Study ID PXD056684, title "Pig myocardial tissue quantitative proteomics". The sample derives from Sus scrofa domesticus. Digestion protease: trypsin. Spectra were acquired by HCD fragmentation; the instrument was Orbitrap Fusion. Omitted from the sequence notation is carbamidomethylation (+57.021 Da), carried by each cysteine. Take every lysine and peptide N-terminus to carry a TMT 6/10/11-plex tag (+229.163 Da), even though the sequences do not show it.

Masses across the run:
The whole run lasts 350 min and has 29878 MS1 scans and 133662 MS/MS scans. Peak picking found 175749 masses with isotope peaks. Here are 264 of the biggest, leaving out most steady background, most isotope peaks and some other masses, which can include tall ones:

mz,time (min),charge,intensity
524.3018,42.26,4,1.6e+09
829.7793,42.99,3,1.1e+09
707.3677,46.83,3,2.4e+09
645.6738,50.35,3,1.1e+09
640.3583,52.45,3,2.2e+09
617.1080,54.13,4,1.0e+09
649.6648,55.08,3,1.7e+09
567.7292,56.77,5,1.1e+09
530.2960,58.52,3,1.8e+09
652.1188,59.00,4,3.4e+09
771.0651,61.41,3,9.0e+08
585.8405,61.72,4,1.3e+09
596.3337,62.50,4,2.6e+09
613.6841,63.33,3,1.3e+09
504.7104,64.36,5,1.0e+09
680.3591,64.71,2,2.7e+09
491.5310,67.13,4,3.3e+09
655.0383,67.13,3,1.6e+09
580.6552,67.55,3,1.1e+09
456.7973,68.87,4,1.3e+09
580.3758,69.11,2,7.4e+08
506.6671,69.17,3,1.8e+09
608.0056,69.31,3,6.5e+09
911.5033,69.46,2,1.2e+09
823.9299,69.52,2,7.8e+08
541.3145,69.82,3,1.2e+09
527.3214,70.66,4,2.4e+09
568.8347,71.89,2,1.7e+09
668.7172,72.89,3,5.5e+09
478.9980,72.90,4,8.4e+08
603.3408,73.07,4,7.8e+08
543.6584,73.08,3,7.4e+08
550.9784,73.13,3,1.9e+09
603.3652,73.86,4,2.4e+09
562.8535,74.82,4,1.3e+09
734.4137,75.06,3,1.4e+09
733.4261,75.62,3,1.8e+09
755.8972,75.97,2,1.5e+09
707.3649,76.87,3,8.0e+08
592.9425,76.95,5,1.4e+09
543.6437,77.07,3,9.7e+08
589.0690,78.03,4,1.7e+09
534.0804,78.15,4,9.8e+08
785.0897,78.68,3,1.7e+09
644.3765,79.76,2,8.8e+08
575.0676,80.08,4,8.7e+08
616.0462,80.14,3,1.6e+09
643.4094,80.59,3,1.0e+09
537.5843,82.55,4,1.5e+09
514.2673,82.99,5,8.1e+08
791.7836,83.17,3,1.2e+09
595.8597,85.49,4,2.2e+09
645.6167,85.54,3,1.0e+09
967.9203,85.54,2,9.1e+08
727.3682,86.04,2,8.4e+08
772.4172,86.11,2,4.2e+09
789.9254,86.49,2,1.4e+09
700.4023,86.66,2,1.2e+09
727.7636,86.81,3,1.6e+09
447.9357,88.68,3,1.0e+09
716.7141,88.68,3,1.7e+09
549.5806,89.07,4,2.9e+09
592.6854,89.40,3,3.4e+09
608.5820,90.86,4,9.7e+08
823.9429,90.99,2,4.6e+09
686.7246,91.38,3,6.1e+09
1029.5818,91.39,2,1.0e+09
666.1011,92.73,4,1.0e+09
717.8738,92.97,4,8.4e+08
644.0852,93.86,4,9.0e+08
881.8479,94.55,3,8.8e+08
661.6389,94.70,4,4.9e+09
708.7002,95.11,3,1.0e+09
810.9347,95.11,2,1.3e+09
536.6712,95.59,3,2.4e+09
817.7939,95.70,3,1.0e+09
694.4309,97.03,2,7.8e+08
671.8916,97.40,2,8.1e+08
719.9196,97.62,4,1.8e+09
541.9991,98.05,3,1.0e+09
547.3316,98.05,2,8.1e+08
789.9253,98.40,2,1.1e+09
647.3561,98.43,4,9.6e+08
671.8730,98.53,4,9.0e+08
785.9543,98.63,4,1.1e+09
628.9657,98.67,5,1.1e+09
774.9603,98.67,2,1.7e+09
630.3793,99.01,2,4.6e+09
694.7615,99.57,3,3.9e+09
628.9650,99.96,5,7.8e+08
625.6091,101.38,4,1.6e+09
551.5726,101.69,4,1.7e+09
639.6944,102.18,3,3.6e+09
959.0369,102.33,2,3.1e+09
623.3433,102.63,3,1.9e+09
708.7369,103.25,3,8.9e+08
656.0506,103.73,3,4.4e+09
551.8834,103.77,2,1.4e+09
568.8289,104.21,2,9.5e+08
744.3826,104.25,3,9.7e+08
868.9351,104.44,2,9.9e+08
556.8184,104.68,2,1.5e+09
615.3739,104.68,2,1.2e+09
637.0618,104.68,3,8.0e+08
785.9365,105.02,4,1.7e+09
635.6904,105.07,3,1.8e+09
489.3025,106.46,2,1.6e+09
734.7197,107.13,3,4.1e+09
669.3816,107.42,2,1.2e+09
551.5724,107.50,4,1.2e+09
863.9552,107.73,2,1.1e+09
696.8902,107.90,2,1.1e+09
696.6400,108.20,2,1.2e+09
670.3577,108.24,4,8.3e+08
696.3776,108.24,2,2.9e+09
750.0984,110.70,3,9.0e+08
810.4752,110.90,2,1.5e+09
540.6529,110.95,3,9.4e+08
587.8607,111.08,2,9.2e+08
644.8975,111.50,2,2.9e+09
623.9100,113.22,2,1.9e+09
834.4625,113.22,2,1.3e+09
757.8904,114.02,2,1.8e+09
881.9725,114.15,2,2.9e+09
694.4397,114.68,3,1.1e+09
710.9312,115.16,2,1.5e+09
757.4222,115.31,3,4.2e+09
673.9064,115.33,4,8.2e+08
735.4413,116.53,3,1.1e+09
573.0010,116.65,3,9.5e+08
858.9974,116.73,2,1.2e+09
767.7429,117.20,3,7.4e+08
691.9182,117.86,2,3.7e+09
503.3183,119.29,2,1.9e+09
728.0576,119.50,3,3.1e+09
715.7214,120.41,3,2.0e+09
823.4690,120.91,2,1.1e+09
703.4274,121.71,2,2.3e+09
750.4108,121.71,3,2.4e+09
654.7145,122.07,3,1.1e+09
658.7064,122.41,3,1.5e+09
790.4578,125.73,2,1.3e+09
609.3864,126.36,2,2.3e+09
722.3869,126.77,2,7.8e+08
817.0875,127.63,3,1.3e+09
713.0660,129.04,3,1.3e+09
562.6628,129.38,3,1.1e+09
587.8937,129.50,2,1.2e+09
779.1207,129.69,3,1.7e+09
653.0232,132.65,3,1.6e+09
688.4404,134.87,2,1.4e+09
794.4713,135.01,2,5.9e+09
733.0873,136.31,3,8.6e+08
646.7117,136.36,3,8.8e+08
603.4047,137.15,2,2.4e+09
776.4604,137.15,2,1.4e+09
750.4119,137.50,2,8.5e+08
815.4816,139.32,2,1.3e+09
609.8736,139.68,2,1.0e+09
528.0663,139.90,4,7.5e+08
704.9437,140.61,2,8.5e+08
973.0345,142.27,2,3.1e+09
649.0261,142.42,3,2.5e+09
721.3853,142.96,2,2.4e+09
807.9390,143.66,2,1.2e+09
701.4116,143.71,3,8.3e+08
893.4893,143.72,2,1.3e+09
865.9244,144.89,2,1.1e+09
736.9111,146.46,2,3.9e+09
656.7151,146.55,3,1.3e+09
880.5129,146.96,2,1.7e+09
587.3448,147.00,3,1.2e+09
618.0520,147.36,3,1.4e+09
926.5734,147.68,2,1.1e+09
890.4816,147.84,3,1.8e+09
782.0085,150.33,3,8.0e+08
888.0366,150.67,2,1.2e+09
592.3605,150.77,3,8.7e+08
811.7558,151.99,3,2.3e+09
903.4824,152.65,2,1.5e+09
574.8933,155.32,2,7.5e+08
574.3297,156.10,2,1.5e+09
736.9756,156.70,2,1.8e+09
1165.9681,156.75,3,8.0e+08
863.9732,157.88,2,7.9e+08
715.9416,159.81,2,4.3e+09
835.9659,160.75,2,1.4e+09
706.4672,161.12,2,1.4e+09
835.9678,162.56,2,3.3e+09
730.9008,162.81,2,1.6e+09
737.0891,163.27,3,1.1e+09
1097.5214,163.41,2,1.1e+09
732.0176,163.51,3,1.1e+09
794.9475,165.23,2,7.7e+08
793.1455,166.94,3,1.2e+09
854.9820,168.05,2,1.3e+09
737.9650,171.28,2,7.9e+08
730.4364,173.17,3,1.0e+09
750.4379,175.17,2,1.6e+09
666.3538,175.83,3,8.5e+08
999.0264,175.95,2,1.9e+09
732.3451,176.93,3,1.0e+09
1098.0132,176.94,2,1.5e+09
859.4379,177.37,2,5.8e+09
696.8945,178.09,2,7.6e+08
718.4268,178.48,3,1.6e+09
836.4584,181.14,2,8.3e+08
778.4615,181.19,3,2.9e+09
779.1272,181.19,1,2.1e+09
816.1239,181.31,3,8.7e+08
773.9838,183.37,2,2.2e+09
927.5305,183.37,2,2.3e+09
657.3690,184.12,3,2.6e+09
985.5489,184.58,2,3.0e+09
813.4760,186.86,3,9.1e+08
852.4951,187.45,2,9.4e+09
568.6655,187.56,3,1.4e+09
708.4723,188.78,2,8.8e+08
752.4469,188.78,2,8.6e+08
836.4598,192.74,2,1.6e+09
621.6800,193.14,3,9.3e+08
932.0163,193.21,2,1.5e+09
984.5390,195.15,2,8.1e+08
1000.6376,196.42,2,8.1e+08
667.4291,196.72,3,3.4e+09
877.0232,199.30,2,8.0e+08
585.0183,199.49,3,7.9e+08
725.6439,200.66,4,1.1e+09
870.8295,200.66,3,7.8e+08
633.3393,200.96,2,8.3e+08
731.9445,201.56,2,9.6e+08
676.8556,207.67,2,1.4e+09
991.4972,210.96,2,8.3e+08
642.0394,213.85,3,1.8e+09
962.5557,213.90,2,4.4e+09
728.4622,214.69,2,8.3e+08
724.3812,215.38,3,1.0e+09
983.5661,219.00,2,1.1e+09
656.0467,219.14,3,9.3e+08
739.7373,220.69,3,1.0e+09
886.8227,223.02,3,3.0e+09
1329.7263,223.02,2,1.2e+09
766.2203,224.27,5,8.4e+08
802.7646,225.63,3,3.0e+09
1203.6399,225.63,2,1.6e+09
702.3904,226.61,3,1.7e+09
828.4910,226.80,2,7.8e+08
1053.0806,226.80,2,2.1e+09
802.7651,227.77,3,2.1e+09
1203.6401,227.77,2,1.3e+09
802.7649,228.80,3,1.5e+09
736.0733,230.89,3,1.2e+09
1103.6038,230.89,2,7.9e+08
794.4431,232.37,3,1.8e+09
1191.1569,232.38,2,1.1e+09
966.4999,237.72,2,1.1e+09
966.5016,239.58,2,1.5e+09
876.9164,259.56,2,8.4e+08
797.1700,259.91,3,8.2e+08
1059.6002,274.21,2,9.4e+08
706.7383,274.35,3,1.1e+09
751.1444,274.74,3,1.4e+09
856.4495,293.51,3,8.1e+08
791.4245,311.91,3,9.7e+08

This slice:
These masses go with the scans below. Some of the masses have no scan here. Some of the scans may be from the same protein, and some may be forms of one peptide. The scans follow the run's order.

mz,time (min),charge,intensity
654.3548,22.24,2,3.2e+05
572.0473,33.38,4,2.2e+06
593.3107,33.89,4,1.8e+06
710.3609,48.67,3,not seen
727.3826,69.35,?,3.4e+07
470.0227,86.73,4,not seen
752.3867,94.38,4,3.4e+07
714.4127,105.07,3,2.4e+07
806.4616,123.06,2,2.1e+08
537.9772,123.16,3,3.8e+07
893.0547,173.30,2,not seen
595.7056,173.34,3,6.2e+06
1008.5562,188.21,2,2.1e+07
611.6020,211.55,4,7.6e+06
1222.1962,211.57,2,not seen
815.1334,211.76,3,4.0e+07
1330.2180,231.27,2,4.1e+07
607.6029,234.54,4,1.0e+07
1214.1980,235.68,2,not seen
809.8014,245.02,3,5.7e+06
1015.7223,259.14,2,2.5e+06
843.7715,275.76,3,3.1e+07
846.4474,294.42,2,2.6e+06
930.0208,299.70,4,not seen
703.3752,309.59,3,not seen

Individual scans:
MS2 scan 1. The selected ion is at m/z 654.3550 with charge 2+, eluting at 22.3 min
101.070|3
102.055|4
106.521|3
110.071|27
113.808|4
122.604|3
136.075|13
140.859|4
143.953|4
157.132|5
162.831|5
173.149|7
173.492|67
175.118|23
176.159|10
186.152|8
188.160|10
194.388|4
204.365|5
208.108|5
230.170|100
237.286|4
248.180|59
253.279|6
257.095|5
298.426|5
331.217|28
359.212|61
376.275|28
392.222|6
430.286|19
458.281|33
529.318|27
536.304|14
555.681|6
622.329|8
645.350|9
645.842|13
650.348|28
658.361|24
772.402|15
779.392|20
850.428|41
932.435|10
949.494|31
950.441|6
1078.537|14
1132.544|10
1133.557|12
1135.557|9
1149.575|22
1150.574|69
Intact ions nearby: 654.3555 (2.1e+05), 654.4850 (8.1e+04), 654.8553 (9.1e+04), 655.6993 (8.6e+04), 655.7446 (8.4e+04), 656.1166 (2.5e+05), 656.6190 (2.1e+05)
Best hit: EVAENCK (0.99)
Protein: Isocitrate dehydrogenase [NAD] subunit alpha, mitochondrial (IDH3A, P56471)
Fragment ions: {"y1": 376.275, "y2": 536.304, "y3": 650.348, "y4": 779.392, "y5": 850.428, "y6": 949.494, "b1": 359.212, "b2": 458.281, "b3": 529.318, "b4": 658.361, "b5": 772.402, "b6": 932.435, "a1": 331.217, "a2": 430.286, "precursor-H2O++": 645.350, "precursor-NH3++": 645.842, "Imm-E": 102.055, "intact tag": 230.170}

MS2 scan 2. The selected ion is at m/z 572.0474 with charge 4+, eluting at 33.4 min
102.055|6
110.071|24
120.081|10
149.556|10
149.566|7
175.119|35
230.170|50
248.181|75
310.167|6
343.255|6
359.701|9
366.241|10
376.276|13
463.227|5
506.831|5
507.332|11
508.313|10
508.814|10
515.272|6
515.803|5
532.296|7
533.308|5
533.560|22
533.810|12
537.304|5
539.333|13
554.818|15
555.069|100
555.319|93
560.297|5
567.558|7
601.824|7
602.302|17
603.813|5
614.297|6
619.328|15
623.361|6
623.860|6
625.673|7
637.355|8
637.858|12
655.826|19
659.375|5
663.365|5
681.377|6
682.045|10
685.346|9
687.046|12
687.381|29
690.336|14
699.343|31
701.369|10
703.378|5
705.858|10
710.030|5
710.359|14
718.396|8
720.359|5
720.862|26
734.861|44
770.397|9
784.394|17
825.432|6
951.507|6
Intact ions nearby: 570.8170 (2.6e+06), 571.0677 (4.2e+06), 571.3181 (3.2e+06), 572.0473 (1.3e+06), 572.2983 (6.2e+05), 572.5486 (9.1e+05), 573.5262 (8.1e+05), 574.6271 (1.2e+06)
Best hit: GGGGGGFRGFSSGSAVVSGGSRR (0.99)
Protein: Keratin, type II cytoskeletal 2 epidermal (KRT2, P35908, Homo sapiens) (or a close relative), a common contaminant
Fragment ions: {"y1": 175.119, "y5": 532.296, "y6": 619.328, "y6++": 310.167, "y7": 718.396, "y7++": 359.701, "y12++": 560.297, "y13++": 603.813, "y15++": 705.858, "b5": 515.272, "b13++": 655.826, "b14++": 699.343, "b15++": 734.861, "b16++": 784.394, "y6-NH3": 602.302, "b14-H2O++": 690.336, "Imm-F": 120.081, "intact tag": 230.170}

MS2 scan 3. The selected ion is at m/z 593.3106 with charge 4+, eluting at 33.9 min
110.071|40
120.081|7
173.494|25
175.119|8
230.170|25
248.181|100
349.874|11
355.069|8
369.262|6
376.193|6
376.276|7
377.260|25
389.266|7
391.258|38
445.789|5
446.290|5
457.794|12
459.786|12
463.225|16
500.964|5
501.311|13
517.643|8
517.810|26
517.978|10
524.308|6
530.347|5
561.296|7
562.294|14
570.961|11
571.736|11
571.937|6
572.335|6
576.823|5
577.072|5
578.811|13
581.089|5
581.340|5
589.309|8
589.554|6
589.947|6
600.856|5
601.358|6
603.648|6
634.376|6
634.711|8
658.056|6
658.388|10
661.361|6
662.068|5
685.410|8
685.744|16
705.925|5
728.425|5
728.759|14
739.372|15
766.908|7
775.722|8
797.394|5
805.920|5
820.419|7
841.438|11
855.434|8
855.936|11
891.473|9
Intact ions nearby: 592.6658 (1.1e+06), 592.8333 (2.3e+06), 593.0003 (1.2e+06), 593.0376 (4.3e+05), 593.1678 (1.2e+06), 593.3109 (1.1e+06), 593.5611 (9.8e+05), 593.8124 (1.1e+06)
Best hit: GR(me2)GGGGGGFRGFSSGSAVVSGGSR (0.15) / GRGGGGGGFR(me2)GFSSGSAVVSGGSR (0.15)
Localization is not certain.
Protein: Keratin, type II cytoskeletal 2 epidermal (KRT2, P35908, Homo sapiens) (or a close relative), a common contaminant, if the peptide is right
Fragment ions for the leading candidate: {"y1": 175.119, "y4": 376.193, "y5": 463.225, "y6": 562.294, "y7": 661.361, "b17++": 855.434, "b18+++": 603.648, "b11-NH3++": 578.811, "b14-NH3++": 739.372, "Imm-F": 120.081, "intact tag": 230.170, "b17++ M+1": 855.936}

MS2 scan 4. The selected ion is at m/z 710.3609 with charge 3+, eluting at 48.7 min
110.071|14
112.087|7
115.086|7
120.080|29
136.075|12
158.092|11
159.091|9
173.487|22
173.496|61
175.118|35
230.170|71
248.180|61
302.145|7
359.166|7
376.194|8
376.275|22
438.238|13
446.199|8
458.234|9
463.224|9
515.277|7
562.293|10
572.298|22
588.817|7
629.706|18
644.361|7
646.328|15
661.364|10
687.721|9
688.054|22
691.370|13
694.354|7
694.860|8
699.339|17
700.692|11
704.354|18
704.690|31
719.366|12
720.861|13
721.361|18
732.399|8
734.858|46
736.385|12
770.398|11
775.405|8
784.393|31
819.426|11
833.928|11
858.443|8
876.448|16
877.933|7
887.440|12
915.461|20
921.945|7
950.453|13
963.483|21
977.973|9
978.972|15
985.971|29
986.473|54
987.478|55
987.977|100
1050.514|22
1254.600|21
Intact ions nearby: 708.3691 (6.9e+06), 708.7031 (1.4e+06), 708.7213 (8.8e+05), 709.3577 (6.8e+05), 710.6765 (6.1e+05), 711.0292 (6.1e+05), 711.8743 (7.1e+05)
Relative to scan 2, the neutral mass is about 156.10 Da lighter. Shared peaks include scan 2's b5, b14++, b15++, b16++ and y1. Moved by the same mass: scan 2's y5 to 376.194 (y4 here), y6 to 463.224 (y5 here), y7 to 562.293 (y6 here).
Best hit: GGGGGGFRGFSSGSAVVSGGSR (0.99)
Protein: Keratin, type II cytoskeletal 2 epidermal (KRT2, P35908, Homo sapiens) (or a close relative), a common contaminant
Fragment ions: {"y1": 175.118, "y4": 376.194, "y5": 463.224, "y6": 562.293, "y7": 661.364, "y8": 732.399, "y9": 819.426, "y10": 876.448, "y11": 963.483, "y12": 1050.514, "y14": 1254.600, "y21++": 921.945, "b5": 515.277, "b6": 572.298, "b7": 719.366, "b8++": 438.238, "b14++": 699.339, "b15++": 734.858, "b16++": 784.393, "b17++": 833.928, "b21++": 977.973, "y1-NH3": 158.092, "y3-NH3": 302.145, "y4-NH3": 359.166, "y5-NH3": 446.199, "b8-NH3": 858.443, "b9-NH3": 915.461, "b9-NH3++": 458.234, "a7": 691.370, "precursor-H2O+++": 704.354, "precursor-NH3+++": 704.690, "Imm-R-NH3": 112.087, "Imm-F": 120.080, "intact tag": 230.170}

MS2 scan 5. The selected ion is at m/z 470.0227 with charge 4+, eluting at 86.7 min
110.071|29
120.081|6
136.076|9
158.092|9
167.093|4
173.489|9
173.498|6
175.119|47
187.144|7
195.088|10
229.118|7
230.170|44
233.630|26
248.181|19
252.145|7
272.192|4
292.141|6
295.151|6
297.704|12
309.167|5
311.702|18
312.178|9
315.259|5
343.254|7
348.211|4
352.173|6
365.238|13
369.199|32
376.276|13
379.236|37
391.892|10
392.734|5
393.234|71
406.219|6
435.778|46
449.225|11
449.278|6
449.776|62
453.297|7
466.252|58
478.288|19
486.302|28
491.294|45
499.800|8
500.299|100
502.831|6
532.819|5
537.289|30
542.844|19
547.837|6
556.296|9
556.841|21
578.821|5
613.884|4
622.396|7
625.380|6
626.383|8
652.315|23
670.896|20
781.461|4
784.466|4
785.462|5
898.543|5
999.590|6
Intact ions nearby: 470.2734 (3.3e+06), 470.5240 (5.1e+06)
Best hit: unidentified

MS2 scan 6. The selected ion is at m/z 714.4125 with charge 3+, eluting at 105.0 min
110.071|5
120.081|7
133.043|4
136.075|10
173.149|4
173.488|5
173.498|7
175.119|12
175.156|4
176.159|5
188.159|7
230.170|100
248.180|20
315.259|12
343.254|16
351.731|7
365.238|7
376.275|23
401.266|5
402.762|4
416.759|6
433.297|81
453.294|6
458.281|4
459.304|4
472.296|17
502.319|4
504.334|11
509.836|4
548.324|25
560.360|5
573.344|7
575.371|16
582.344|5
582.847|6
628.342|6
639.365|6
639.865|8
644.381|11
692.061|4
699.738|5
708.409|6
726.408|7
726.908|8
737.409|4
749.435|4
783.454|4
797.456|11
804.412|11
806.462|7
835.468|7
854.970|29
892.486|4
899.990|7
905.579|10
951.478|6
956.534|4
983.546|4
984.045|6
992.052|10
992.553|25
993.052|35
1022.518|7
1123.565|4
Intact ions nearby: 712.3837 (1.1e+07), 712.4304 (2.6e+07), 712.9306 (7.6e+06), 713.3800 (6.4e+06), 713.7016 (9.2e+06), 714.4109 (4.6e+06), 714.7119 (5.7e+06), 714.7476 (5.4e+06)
Best hit: IETACFATIKDGK (0.99)
Protein: Isocitrate dehydrogenase [NAD] subunit alpha, mitochondrial (IDH3A, P56471)
Fragment ions: {"y1": 376.275, "y2": 433.297, "y3": 548.324, "y4": 905.579, "y4++": 453.294, "y5++": 509.836, "y6++": 560.360, "y9++": 749.435, "y11++": 835.468, "y12++": 899.990, "b1": 343.254, "b2": 472.296, "b3": 573.344, "b4": 644.381, "b5": 804.412, "b6": 951.478, "b7": 1022.518, "b8": 1123.565, "b10++": 797.456, "b11++": 854.970, "a1": 315.259, "precursor-H2O+++": 708.409, "Imm-F": 120.081, "Imm-C(cam)": 133.043, "intact tag": 230.170}

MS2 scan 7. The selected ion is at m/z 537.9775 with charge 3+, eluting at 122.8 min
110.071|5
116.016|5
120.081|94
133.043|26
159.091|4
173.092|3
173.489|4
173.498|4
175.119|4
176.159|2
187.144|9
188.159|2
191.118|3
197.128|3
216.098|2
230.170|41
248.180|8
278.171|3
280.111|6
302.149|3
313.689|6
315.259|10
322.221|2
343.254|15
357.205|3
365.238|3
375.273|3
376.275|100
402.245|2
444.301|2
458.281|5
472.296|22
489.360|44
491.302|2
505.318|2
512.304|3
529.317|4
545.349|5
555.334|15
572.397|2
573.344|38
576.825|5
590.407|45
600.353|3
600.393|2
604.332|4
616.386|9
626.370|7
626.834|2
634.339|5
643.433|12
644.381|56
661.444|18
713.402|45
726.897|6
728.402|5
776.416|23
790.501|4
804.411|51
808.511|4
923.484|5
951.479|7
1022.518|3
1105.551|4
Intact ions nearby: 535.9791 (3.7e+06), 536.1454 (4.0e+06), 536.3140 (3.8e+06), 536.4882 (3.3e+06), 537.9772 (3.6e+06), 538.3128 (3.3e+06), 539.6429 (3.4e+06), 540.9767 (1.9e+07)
Compared with scan 6, this peptide measures about 529.31 Da lighter. Shared peaks include that scan's b1, b2, b3, b4, b5, b6, b7 and y1.
Best hit: IETACFATIK (0.99)
Protein: Isocitrate dehydrogenase [NAD] subunit alpha, mitochondrial (IDH3A, P56471)
Fragment ions: {"y1": 376.275, "y2": 489.360, "y3": 590.407, "y4": 661.444, "y5": 808.511, "b1": 343.254, "b2": 472.296, "b3": 573.344, "b4": 644.381, "b5": 804.411, "b6": 951.479, "b7": 1022.518, "y3-H2O": 572.397, "y4-H2O": 643.433, "y4-H2O++": 322.221, "y5-H2O": 790.501, "b3-H2O": 555.334, "b4-H2O": 626.370, "b8-H2O": 1105.551, "a1": 315.259, "a2": 444.301, "a3": 545.349, "a4": 616.386, "a5": 776.416, "a6": 923.484, "internal TA": 173.092, "Imm-F": 120.081, "Imm-C(cam)": 133.043, "intact tag": 230.170}

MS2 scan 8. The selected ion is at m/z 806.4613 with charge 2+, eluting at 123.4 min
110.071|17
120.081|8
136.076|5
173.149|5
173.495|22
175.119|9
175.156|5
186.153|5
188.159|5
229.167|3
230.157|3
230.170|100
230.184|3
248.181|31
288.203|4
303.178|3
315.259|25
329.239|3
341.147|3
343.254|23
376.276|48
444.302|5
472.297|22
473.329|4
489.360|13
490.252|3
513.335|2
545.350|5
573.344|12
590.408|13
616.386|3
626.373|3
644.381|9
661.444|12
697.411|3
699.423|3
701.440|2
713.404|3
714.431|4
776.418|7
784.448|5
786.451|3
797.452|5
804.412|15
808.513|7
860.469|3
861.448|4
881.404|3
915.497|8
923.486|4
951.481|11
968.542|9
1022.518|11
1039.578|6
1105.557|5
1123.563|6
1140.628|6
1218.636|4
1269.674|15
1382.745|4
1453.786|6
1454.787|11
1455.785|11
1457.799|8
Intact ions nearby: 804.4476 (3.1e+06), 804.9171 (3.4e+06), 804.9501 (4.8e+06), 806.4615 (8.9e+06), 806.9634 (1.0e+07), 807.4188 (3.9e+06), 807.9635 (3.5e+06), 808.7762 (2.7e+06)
The same neutral mass as scan 7, at another charge. The peaks in common include scan 7's b5, b6, b7, y1, y2, y3, y4 and y5.
Best hit: IETACFATIK (0.99)
Protein: Isocitrate dehydrogenase [NAD] subunit alpha, mitochondrial (IDH3A, P56471)
Fragment ions: {"y1": 376.276, "y2": 489.360, "y3": 590.408, "y4": 661.444, "y5": 808.513, "y6": 968.542, "y7": 1039.578, "y8": 1140.628, "y9": 1269.674, "b1": 343.254, "b2": 472.297, "b3": 573.344, "b4": 644.381, "b5": 804.412, "b6": 951.481, "b7": 1022.518, "b8": 1123.563, "b4-H2O": 626.373, "b8-H2O": 1105.557, "b9-H2O": 1218.636, "a1": 315.259, "a2": 444.302, "a3": 545.350, "a4": 616.386, "a5": 776.418, "a6": 923.486, "precursor-H2O++": 797.452, "Imm-F": 120.081, "intact tag": 230.170}

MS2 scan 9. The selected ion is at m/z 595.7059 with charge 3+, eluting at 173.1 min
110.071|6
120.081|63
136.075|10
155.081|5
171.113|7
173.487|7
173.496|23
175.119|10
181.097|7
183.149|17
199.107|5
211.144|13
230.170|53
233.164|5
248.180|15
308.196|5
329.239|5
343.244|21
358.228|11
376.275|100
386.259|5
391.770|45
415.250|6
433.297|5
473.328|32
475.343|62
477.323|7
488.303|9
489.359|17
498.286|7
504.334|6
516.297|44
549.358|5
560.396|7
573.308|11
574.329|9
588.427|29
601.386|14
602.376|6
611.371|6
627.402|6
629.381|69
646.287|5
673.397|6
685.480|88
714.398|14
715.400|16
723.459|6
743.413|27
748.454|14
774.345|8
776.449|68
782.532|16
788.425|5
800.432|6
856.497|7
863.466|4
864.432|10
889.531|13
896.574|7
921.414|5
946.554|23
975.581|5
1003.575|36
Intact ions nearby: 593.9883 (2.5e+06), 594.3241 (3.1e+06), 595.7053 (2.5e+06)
Best hit: QGTIFLGGPPLVK (0.99)
Protein: Methylcrotonoyl-CoA carboxylase beta chain, mitochondrial (MCCC2, A0A0B8S051)
Fragment ions: {"y1": 376.275, "y2": 475.343, "y3": 588.427, "y4": 685.480, "y4++": 343.244, "y5": 782.532, "y5++": 391.770, "y7": 896.574, "b1": 358.228, "b2": 415.250, "b3": 516.297, "b4": 629.381, "b5": 776.449, "b6": 889.531, "b7": 946.554, "b8": 1003.575, "b3-H2O": 498.286, "b4-H2O": 611.371, "a3": 488.303, "a4": 601.386, "a5": 748.454, "a8": 975.581, "internal GP": 155.081, "internal LG": 171.113, "internal PL-CO": 183.149, "internal PL": 211.144, "internal PPL": 308.196, "Imm-F": 120.081, "intact tag": 230.170}

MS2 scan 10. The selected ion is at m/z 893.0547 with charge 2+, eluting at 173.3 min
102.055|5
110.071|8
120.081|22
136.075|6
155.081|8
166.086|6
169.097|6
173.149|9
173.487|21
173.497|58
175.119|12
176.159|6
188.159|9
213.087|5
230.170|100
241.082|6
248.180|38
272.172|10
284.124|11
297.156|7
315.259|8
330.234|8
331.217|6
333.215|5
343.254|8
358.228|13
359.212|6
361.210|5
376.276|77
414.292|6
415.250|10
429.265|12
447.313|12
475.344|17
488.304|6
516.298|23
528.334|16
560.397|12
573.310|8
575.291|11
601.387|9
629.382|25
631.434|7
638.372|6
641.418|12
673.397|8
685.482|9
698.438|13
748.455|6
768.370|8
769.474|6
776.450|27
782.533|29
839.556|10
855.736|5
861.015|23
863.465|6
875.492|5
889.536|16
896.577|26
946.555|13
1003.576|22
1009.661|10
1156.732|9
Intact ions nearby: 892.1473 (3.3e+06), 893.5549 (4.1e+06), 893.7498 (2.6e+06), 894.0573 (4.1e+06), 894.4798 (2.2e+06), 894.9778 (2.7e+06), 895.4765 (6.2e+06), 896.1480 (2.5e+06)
Same neutral mass as scan 9, in a different charge state and at about the same time. The peaks in common include that scan's b6, b7, b8, y1, y2, y4, y5 and y7.
Best hit: QGTIFLGGPPLVK (0.99)
Protein: Methylcrotonoyl-CoA carboxylase beta chain, mitochondrial (MCCC2, A0A0B8S051)
Fragment ions: {"y1": 376.276, "y2": 475.344, "y4": 685.482, "y5": 782.533, "y6": 839.556, "y7": 896.577, "y8": 1009.661, "y9": 1156.732, "b1": 358.228, "b2": 415.250, "b3": 516.298, "b4": 629.382, "b5": 776.450, "b6": 889.536, "b7": 946.555, "b8": 1003.576, "a1": 330.234, "a3": 488.304, "a4": 601.387, "a5": 748.455, "Imm-F": 120.081, "intact tag": 230.170}

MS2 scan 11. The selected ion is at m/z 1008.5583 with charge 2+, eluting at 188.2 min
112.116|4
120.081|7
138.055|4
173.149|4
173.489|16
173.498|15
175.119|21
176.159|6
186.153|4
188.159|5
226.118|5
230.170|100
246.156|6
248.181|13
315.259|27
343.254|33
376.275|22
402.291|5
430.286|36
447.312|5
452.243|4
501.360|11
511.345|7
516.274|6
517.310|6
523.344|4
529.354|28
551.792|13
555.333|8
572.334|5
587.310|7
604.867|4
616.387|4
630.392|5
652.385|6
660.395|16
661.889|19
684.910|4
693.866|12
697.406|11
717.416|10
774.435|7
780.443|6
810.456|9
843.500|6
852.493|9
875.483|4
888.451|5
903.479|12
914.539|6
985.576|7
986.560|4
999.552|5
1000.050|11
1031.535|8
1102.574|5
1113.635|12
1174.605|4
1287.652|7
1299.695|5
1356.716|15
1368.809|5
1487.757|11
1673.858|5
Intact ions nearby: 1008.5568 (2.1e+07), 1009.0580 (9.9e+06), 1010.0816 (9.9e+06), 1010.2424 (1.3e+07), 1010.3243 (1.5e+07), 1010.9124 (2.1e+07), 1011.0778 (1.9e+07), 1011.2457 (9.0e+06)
Best hit: ISVMGGEQAANVLATVAR (0.99)
Protein: Methylcrotonoyl-CoA carboxylase beta chain, mitochondrial (MCCC2, A0A0B8S051)
Fragment ions: {"y1": 175.119, "y2": 246.156, "y5": 517.310, "y6": 630.392, "y8": 843.500, "y9": 914.539, "y10": 985.576, "y11": 1113.635, "y13": 1299.695, "y14": 1356.716, "y15": 1487.757, "y17": 1673.858, "b1": 343.254, "b2": 430.286, "b3": 529.354, "b4": 660.395, "b5": 717.416, "b6": 774.435, "b7": 903.479, "b8": 1031.535, "b9": 1102.574, "b11": 1287.652, "b3-H2O": 511.345, "a1": 315.259, "a2": 402.291, "a3": 501.360, "a7": 875.483, "precursor-H2O++": 999.552, "precursor-NH3++": 1000.050, "intact tag": 230.170}

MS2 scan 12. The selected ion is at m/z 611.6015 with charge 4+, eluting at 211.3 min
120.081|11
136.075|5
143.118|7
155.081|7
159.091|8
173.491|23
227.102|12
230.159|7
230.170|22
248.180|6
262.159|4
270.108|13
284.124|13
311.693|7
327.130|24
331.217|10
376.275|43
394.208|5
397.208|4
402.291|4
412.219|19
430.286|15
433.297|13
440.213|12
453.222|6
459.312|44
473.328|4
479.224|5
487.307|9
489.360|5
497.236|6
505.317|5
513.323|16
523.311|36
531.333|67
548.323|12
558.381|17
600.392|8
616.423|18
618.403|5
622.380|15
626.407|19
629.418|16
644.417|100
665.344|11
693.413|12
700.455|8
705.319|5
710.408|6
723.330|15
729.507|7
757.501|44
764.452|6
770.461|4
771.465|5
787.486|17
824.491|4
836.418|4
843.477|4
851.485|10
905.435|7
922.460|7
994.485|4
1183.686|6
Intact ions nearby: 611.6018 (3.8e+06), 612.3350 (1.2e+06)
Best hit: TVTLIPGDGIGPEISAAVM(ox)K (0.99)
Protein: Isocitrate dehydrogenase [NAD] subunit alpha, mitochondrial (IDH3A, P56471)
Fragment ions: {"y1": 376.275, "y2": 523.311, "y2++": 262.159, "y3": 622.380, "y3++": 311.693, "y4": 693.413, "y5": 764.452, "y6": 851.485, "b1": 331.217, "b2": 430.286, "b3": 531.333, "b4": 644.417, "b5": 757.501, "y2-CH4SO": 459.312, "y2-CH4SO++": 230.159, "y3-CH4SO": 558.381, "y4-CH4SO": 629.418, "y5-CH4SO": 700.455, "y6-CH4SO": 787.486, "y10-CH4SO": 1183.686, "b3-H2O": 513.323, "b4-H2O": 626.407, "a2": 402.291, "a4": 616.423, "a5": 729.507, "internal PG": 155.081, "internal PE": 227.102, "internal PGD": 270.108, "internal GPE": 284.124, "internal PGDG": 327.130, "internal IGPE": 397.208, "internal PGDGI": 440.213, "internal PGDGIG": 497.236, "intact tag": 230.170}

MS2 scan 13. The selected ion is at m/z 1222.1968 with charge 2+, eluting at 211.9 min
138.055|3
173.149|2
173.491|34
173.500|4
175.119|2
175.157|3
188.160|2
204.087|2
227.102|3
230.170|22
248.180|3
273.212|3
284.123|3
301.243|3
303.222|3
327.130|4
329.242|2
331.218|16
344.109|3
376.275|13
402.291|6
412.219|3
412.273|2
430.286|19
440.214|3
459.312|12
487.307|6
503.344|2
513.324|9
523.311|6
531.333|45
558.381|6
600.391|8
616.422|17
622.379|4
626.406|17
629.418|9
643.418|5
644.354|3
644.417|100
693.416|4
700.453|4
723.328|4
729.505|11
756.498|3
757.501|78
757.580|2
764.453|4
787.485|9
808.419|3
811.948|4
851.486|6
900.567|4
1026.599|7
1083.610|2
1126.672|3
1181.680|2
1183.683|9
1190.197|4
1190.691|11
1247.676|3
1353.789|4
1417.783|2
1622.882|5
The same neutral mass as scan 12, in a different charge state. The peaks in common include scan 12's b4, b5, y1, y2, y3, y4, y5 and y6.
Best hit: TVTLIPGDGIGPEISAAVM(ox)K (0.99)
Protein: Isocitrate dehydrogenase [NAD] subunit alpha, mitochondrial (IDH3A, P56471)
Fragment ions: {"y1": 376.275, "y2": 523.311, "y3": 622.379, "y4": 693.416, "y5": 764.453, "y6": 851.486, "y10": 1247.676, "y12": 1417.783, "b1": 331.218, "b2": 430.286, "b3": 531.333, "b4": 644.417, "b5": 757.501, "b8": 1026.599, "y2-CH4SO": 459.312, "y3-CH4SO": 558.381, "y4-CH4SO": 629.418, "y5-CH4SO": 700.453, "y6-CH4SO": 787.485, "y7-CH4SO": 900.567, "y9-CH4SO": 1126.672, "y10-CH4SO": 1183.683, "y12-CH4SO": 1353.789, "b2-H2O": 412.273, "b3-H2O": 513.324, "b4-H2O": 626.406, "a1": 303.222, "a2": 402.291, "a3": 503.344, "a4": 616.422, "a5": 729.505, "precursor-CH4SO++": 1190.197, "internal PE": 227.102, "internal GPE": 284.123, "internal PGDG": 327.130, "internal PGDGI": 440.214, "intact tag": 230.170, "precursor-CH4SO++ M+1": 1190.691}

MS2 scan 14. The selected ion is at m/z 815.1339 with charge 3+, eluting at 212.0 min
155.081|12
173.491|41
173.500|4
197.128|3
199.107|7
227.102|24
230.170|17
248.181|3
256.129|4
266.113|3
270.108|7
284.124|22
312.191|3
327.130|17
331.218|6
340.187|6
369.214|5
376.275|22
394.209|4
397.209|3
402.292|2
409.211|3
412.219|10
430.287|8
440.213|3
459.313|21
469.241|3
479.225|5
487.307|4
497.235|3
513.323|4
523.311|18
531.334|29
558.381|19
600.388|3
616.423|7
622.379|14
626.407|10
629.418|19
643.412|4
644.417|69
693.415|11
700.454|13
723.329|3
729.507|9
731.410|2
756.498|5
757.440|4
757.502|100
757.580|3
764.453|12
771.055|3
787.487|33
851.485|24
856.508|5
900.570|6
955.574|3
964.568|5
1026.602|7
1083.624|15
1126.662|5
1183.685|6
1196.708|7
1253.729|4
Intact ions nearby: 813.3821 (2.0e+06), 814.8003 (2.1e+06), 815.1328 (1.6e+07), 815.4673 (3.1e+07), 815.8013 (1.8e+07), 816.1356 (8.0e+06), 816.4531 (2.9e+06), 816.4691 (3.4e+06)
The same neutral mass as scan 13, at another charge and at about the same time. Recurring here: scan 13's b5, b8, y1, y2, y3, y4, y5 and y6.
Best hit: TVTLIPGDGIGPEISAAVM(ox)K (0.99)
Protein: Isocitrate dehydrogenase [NAD] subunit alpha, mitochondrial (IDH3A, P56471)
Fragment ions: {"y1": 376.275, "y2": 523.311, "y3": 622.379, "y4": 693.415, "y5": 764.453, "y6": 851.485, "y7": 964.568, "b1": 331.218, "b2": 430.287, "b3": 531.334, "b4": 644.417, "b5": 757.502, "b8": 1026.602, "b9": 1083.624, "b10": 1196.708, "b11": 1253.729, "y2-CH4SO": 459.313, "y3-CH4SO": 558.381, "y4-CH4SO": 629.418, "y5-CH4SO": 700.454, "y6-CH4SO": 787.487, "y7-CH4SO": 900.570, "y9-CH4SO": 1126.662, "y10-CH4SO": 1183.685, "b3-H2O": 513.323, "b4-H2O": 626.407, "a2": 402.292, "a4": 616.423, "a5": 729.507, "internal PG": 155.081, "internal PE-CO": 199.107, "internal PE": 227.102, "internal GPE-H2O": 266.113, "internal PGD": 270.108, "internal GPE": 284.124, "internal PGDG": 327.130, "internal PEI": 340.187, "internal IGPE": 397.209, "internal PGDGI": 440.213, "internal PGDGIG": 497.235, "intact tag": 230.170}

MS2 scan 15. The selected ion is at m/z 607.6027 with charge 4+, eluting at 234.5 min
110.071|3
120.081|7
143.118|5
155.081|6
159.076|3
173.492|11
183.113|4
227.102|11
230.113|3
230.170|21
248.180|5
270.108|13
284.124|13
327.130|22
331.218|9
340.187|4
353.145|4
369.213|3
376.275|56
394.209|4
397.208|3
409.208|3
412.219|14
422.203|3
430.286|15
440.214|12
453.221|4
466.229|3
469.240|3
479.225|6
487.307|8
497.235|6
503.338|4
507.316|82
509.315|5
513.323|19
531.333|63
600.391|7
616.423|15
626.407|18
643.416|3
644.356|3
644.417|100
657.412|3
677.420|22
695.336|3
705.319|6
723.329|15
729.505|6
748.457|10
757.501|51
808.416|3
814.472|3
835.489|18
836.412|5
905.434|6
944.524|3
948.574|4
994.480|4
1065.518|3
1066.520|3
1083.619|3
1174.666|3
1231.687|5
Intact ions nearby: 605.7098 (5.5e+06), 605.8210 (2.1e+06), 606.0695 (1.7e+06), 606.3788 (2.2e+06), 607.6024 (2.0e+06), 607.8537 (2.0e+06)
Compared with scan 12, this peptide measures about 16.00 Da lighter. The peaks in common include that scan's b1, b2, b3, b4, b5 and y1. Moved by the same mass: that scan's y2 to 507.316, y4 to 677.420, y5 to 748.457, y6 to 835.489.
Best hit: TVTLIPGDGIGPEISAAVMK (0.99)
Protein: Isocitrate dehydrogenase [NAD] subunit alpha, mitochondrial (IDH3A, P56471)
Fragment ions: {"y1": 376.275, "y2": 507.316, "y4": 677.420, "y5": 748.457, "y6": 835.489, "y7": 948.574, "y9": 1174.666, "y10": 1231.687, "b1": 331.218, "b2": 430.286, "b3": 531.333, "b4": 644.417, "b5": 757.501, "b9": 1083.619, "b3-H2O": 513.323, "b4-H2O": 626.407, "a3": 503.338, "a4": 616.423, "a5": 729.505, "internal PG": 155.081, "internal SA": 159.076, "internal PE": 227.102, "internal SAA": 230.113, "internal PGD": 270.108, "internal GPE": 284.124, "internal PGDG": 327.130, "internal PEI": 340.187, "internal IGPE": 397.208, "internal PGDGI": 440.214, "internal PGDGIG": 497.235, "intact tag": 230.170}

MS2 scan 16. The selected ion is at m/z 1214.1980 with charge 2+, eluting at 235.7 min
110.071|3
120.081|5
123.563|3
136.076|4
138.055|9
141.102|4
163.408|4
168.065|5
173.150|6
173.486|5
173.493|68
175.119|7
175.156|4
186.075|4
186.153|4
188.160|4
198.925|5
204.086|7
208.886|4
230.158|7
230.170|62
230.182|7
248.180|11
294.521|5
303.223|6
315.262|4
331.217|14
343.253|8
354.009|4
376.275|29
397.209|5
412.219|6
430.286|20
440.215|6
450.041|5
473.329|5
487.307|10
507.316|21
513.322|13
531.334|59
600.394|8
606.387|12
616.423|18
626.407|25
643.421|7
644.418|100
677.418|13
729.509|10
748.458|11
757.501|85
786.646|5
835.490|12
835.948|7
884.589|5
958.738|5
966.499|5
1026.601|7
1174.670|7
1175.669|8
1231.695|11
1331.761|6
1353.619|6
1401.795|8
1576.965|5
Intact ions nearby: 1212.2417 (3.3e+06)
The same neutral mass as scan 15, in a different charge state. The peaks in common include that scan's b5, y1, y2, y4, y5, y6, y9 and y10.
Best hit: TVTLIPGDGIGPEISAAVMK (0.99)
Protein: Isocitrate dehydrogenase [NAD] subunit alpha, mitochondrial (IDH3A, P56471)
Fragment ions: {"y1": 376.275, "y2": 507.316, "y3": 606.387, "y4": 677.418, "y5": 748.458, "y6": 835.490, "y9": 1174.670, "y10": 1231.695, "y12": 1401.795, "y15++": 835.948, "b1": 331.217, "b2": 430.286, "b3": 531.334, "b4": 644.418, "b5": 757.501, "b8": 1026.601, "b3-H2O": 513.322, "b4-H2O": 626.407, "a1": 303.223, "a4": 616.423, "a5": 729.509, "internal IGPE": 397.209, "internal PGDGI": 440.215, "intact tag": 230.170, "y9 M+1": 1175.669}

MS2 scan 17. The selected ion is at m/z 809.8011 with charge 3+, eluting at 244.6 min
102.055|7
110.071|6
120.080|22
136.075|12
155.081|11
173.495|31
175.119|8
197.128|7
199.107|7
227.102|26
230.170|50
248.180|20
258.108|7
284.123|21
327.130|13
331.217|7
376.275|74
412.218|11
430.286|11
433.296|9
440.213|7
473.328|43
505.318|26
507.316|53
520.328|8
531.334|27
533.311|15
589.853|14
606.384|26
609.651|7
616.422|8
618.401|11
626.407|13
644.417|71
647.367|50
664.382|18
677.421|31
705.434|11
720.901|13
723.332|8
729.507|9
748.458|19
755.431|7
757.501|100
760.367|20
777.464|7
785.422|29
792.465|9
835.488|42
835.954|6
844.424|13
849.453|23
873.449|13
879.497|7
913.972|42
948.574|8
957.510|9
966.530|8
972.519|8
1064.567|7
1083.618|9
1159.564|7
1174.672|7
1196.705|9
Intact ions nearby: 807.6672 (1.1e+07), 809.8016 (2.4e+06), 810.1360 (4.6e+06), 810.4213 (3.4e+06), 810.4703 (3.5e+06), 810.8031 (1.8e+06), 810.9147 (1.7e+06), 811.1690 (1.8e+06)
Same neutral mass as scan 16, at another charge, but 9 min later. Recurring here: that scan's y1, y2, y3, y4, y5, y6, y9 and y15++.
Best hit: TVTLIPGDGIGPEISAAVMK (0.99)
Protein: Isocitrate dehydrogenase [NAD] subunit alpha, mitochondrial (IDH3A, P56471)
Fragment ions: {"y1": 376.275, "y2": 507.316, "y3": 606.384, "y4": 677.421, "y5": 748.458, "y6": 835.488, "y7": 948.574, "y9": 1174.672, "y15++": 835.954, "b1": 331.217, "b2": 430.286, "b3": 531.334, "b4": 644.417, "b5": 757.501, "b9": 1083.618, "b10": 1196.705, "y11-NH3++": 664.382, "b4-H2O": 626.407, "a4": 616.422, "a5": 729.507, "internal PG": 155.081, "internal PE-CO": 199.107, "internal PE": 227.102, "internal GPE": 284.123, "internal PGDG": 327.130, "internal PGDGI": 440.213, "Imm-E": 102.055, "intact tag": 230.170}

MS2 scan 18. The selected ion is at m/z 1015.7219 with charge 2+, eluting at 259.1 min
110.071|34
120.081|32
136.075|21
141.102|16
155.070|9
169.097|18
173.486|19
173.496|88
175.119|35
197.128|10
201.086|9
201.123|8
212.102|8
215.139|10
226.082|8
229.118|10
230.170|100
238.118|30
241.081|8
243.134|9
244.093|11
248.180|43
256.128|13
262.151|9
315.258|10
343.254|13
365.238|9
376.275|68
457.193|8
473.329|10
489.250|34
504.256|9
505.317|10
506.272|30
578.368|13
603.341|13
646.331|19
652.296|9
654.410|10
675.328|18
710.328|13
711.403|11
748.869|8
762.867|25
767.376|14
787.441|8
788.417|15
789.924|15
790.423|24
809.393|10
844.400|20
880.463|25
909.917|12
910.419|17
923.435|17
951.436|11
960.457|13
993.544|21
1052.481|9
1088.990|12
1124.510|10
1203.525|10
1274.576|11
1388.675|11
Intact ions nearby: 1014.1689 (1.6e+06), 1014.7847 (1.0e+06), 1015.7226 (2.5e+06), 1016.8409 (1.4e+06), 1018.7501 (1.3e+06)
Best hit: not identified

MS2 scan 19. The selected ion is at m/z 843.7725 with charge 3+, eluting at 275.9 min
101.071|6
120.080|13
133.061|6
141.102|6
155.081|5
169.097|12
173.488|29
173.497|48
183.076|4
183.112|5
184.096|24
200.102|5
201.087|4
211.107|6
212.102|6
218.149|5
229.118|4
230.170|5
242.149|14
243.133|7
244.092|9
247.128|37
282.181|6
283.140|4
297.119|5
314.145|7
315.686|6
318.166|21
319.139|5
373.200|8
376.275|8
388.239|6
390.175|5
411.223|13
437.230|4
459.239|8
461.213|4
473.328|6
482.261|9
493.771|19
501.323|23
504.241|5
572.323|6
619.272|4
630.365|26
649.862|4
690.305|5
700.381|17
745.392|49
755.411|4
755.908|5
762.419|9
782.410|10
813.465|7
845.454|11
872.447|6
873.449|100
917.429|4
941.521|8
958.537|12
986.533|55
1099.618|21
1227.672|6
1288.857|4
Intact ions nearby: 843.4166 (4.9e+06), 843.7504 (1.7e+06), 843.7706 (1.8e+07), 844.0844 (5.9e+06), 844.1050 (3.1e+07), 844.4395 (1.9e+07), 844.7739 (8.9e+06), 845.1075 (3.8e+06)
Best hit: not identified
A peptide near this m/z would explain some peaks: NDLQLQVQAEQDNLADAEER (3+, m/z 843.42): b2 459.239, y4 504.241, b3 572.323, y5 619.272, y6 690.305, b4 700.381, b5 813.465, y8 917.429, b6 941.521

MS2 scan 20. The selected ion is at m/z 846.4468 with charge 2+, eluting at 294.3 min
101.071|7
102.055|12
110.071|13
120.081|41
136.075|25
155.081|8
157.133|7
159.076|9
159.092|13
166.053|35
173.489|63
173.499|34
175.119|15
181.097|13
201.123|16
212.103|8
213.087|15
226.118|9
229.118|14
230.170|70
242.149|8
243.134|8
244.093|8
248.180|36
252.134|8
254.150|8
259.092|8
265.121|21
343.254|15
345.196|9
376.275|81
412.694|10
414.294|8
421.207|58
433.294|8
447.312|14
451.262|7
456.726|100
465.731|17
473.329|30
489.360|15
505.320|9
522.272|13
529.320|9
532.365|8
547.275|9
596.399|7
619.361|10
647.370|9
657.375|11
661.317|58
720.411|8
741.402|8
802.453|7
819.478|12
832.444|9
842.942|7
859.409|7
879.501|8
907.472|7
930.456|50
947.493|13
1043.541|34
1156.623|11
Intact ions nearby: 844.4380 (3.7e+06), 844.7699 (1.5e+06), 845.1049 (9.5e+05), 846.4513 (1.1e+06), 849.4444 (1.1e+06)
Best hit: DMANPTALLLSAVM(ox) (0.99)
Protein: Isocitrate dehydrogenase [NAD] subunit alpha, mitochondrial (IDH3A, P56471)
Fragment ions: {"y1": 166.053, "y2": 265.121, "b1": 345.196, "b3": 547.275, "b4": 661.317, "b6": 859.409, "b7": 930.456, "b8": 1043.541, "b9": 1156.623, "y1-CH4SO": 102.055, "y2-CH4SO": 201.123, "intact tag": 230.170}

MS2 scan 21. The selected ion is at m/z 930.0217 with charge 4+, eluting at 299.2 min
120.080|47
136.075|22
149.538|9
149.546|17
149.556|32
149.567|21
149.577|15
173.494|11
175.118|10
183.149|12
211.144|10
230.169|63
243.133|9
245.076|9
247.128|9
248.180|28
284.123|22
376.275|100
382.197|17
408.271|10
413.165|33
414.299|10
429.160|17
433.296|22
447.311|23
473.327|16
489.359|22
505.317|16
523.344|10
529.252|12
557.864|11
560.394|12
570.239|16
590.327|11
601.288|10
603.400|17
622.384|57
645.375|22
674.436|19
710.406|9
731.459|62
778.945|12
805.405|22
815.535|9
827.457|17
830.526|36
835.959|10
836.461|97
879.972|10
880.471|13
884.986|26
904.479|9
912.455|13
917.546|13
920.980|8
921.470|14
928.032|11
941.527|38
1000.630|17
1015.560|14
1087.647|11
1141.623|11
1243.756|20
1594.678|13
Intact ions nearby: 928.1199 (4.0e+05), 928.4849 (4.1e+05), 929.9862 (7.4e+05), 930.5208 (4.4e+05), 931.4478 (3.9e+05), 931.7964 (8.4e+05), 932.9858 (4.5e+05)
Best hit: KLDVTVEPSEDPLFPADELYGIVGANLK (0.99)
Protein: Methylcrotonoyl-CoA carboxylase beta chain, mitochondrial (MCCC2, A0A0B8S051)
Fragment ions: {"y1": 376.275, "y2": 489.359, "y3": 603.400, "y4": 674.436, "y5": 731.459, "y6": 830.526, "y8": 1000.630, "b3": 815.535, "b3++": 408.271, "b6++": 557.864, "b7": 1243.756, "b7++": 622.384, "b10++": 778.945, "b11++": 836.461, "b12++": 884.986, "b13++": 941.527, "y14-H2O++": 835.959, "b11-H2O++": 827.457, "internal PL-CO": 183.149, "internal PL": 211.144, "internal EL": 243.133, "internal ED": 245.076, "internal PAD": 284.123, "internal PADE": 413.165, "internal PSED": 429.160, "Imm-F": 120.080, "Imm-Y": 136.075, "intact tag": 230.169}

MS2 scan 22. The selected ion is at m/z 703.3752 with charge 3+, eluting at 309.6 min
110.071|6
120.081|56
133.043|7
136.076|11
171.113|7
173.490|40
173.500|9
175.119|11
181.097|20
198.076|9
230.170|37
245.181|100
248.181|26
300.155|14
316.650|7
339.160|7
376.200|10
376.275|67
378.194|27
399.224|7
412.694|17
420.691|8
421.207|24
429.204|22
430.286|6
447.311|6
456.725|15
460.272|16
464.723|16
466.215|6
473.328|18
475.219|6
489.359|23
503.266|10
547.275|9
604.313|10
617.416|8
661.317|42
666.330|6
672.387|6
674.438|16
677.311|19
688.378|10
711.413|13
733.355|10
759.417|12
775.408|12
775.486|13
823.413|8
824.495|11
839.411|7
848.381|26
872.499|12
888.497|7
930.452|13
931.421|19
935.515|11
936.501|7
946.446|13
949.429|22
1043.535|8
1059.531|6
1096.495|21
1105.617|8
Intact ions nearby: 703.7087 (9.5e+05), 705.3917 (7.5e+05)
Best hit: DM(ox)ANPTALLLSAVMM(ox)LR (0.30) / DM(ox)ANPTALLLSAVM(ox)MLR (0.30) / DMANPTALLLSAVM(ox)M(ox)LR (0.25)
Localization is not certain.
Protein: Isocitrate dehydrogenase [NAD] subunit alpha, mitochondrial (IDH3A, P56471)
Fragment ions for the leading candidate: {"y1": 175.119, "y7": 823.413, "y8": 936.501, "b4": 677.311, "b7": 946.446, "b8": 1059.531, "y6-CH4SO": 672.387, "y7-CH4SO": 759.417, "y8-CH4SO": 872.499, "intact tag": 230.170}

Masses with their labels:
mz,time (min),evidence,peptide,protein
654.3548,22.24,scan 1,EVAENCK,IDH3A
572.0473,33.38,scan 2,GGGGGGFRGFSSGSAVVSGGSRR,"KRT2 of Homo sapiens (or a close relative), a contaminant"
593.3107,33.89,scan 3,GR(me2)GGGGGGFRGFSSGSAVVSGGSR (only a guess),"KRT2 of Homo sapiens (or a close relative), a contaminant, if the peptide is right"
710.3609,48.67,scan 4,GGGGGGFRGFSSGSAVVSGGSR,"KRT2 of Homo sapiens (or a close relative), a contaminant"
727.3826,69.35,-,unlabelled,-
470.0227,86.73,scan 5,unlabelled,-
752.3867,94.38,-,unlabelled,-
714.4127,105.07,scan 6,IETACFATIKDGK,IDH3A
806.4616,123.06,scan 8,IETACFATIK,IDH3A
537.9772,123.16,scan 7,IETACFATIK,IDH3A
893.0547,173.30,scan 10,QGTIFLGGPPLVK,MCCC2
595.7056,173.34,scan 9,QGTIFLGGPPLVK,MCCC2
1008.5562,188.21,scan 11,ISVMGGEQAANVLATVAR,MCCC2
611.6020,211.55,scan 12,TVTLIPGDGIGPEISAAVM(ox)K,IDH3A
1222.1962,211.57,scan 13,TVTLIPGDGIGPEISAAVM(ox)K,IDH3A
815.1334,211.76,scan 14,TVTLIPGDGIGPEISAAVM(ox)K,IDH3A
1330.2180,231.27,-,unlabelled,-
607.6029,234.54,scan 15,TVTLIPGDGIGPEISAAVMK,IDH3A
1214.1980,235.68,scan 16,TVTLIPGDGIGPEISAAVMK,IDH3A
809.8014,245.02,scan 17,TVTLIPGDGIGPEISAAVMK,IDH3A
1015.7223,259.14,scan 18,unlabelled,-
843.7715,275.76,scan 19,unlabelled,-
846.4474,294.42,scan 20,DMANPTALLLSAVM(ox),IDH3A
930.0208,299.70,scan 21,KLDVTVEPSEDPLFPADELYGIVGANLK,MCCC2
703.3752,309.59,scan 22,DM(ox)ANPTALLLSAVMM(ox)LR (site uncertain),IDH3A

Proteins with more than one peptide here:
- Scans 1, 6, 7, 8, 12, 13, 14, 15, 16, 17, 20 and 22: 6 peptides of Isocitrate dehydrogenase [NAD] subunit alpha, mitochondrial (IDH3A, P56471). These scans cover residues 33-52, 217-223, 300-316 and 327-339 of its 366 residues.
- Scans 2 and 4: 2 peptides of Keratin, type II cytoskeletal 2 epidermal (KRT2, P35908, Homo sapiens), a common contaminant. These scans cover residues 13-35 of its 639 residues. Scan 3 may belong here too.
- Scans 9, 10, 11 and 21: 3 peptides of Methylcrotonoyl-CoA carboxylase beta chain, mitochondrial (MCCC2, A0A0B8S051). These scans cover residues 236-248, 299-326 and 470-487 of its 563 residues.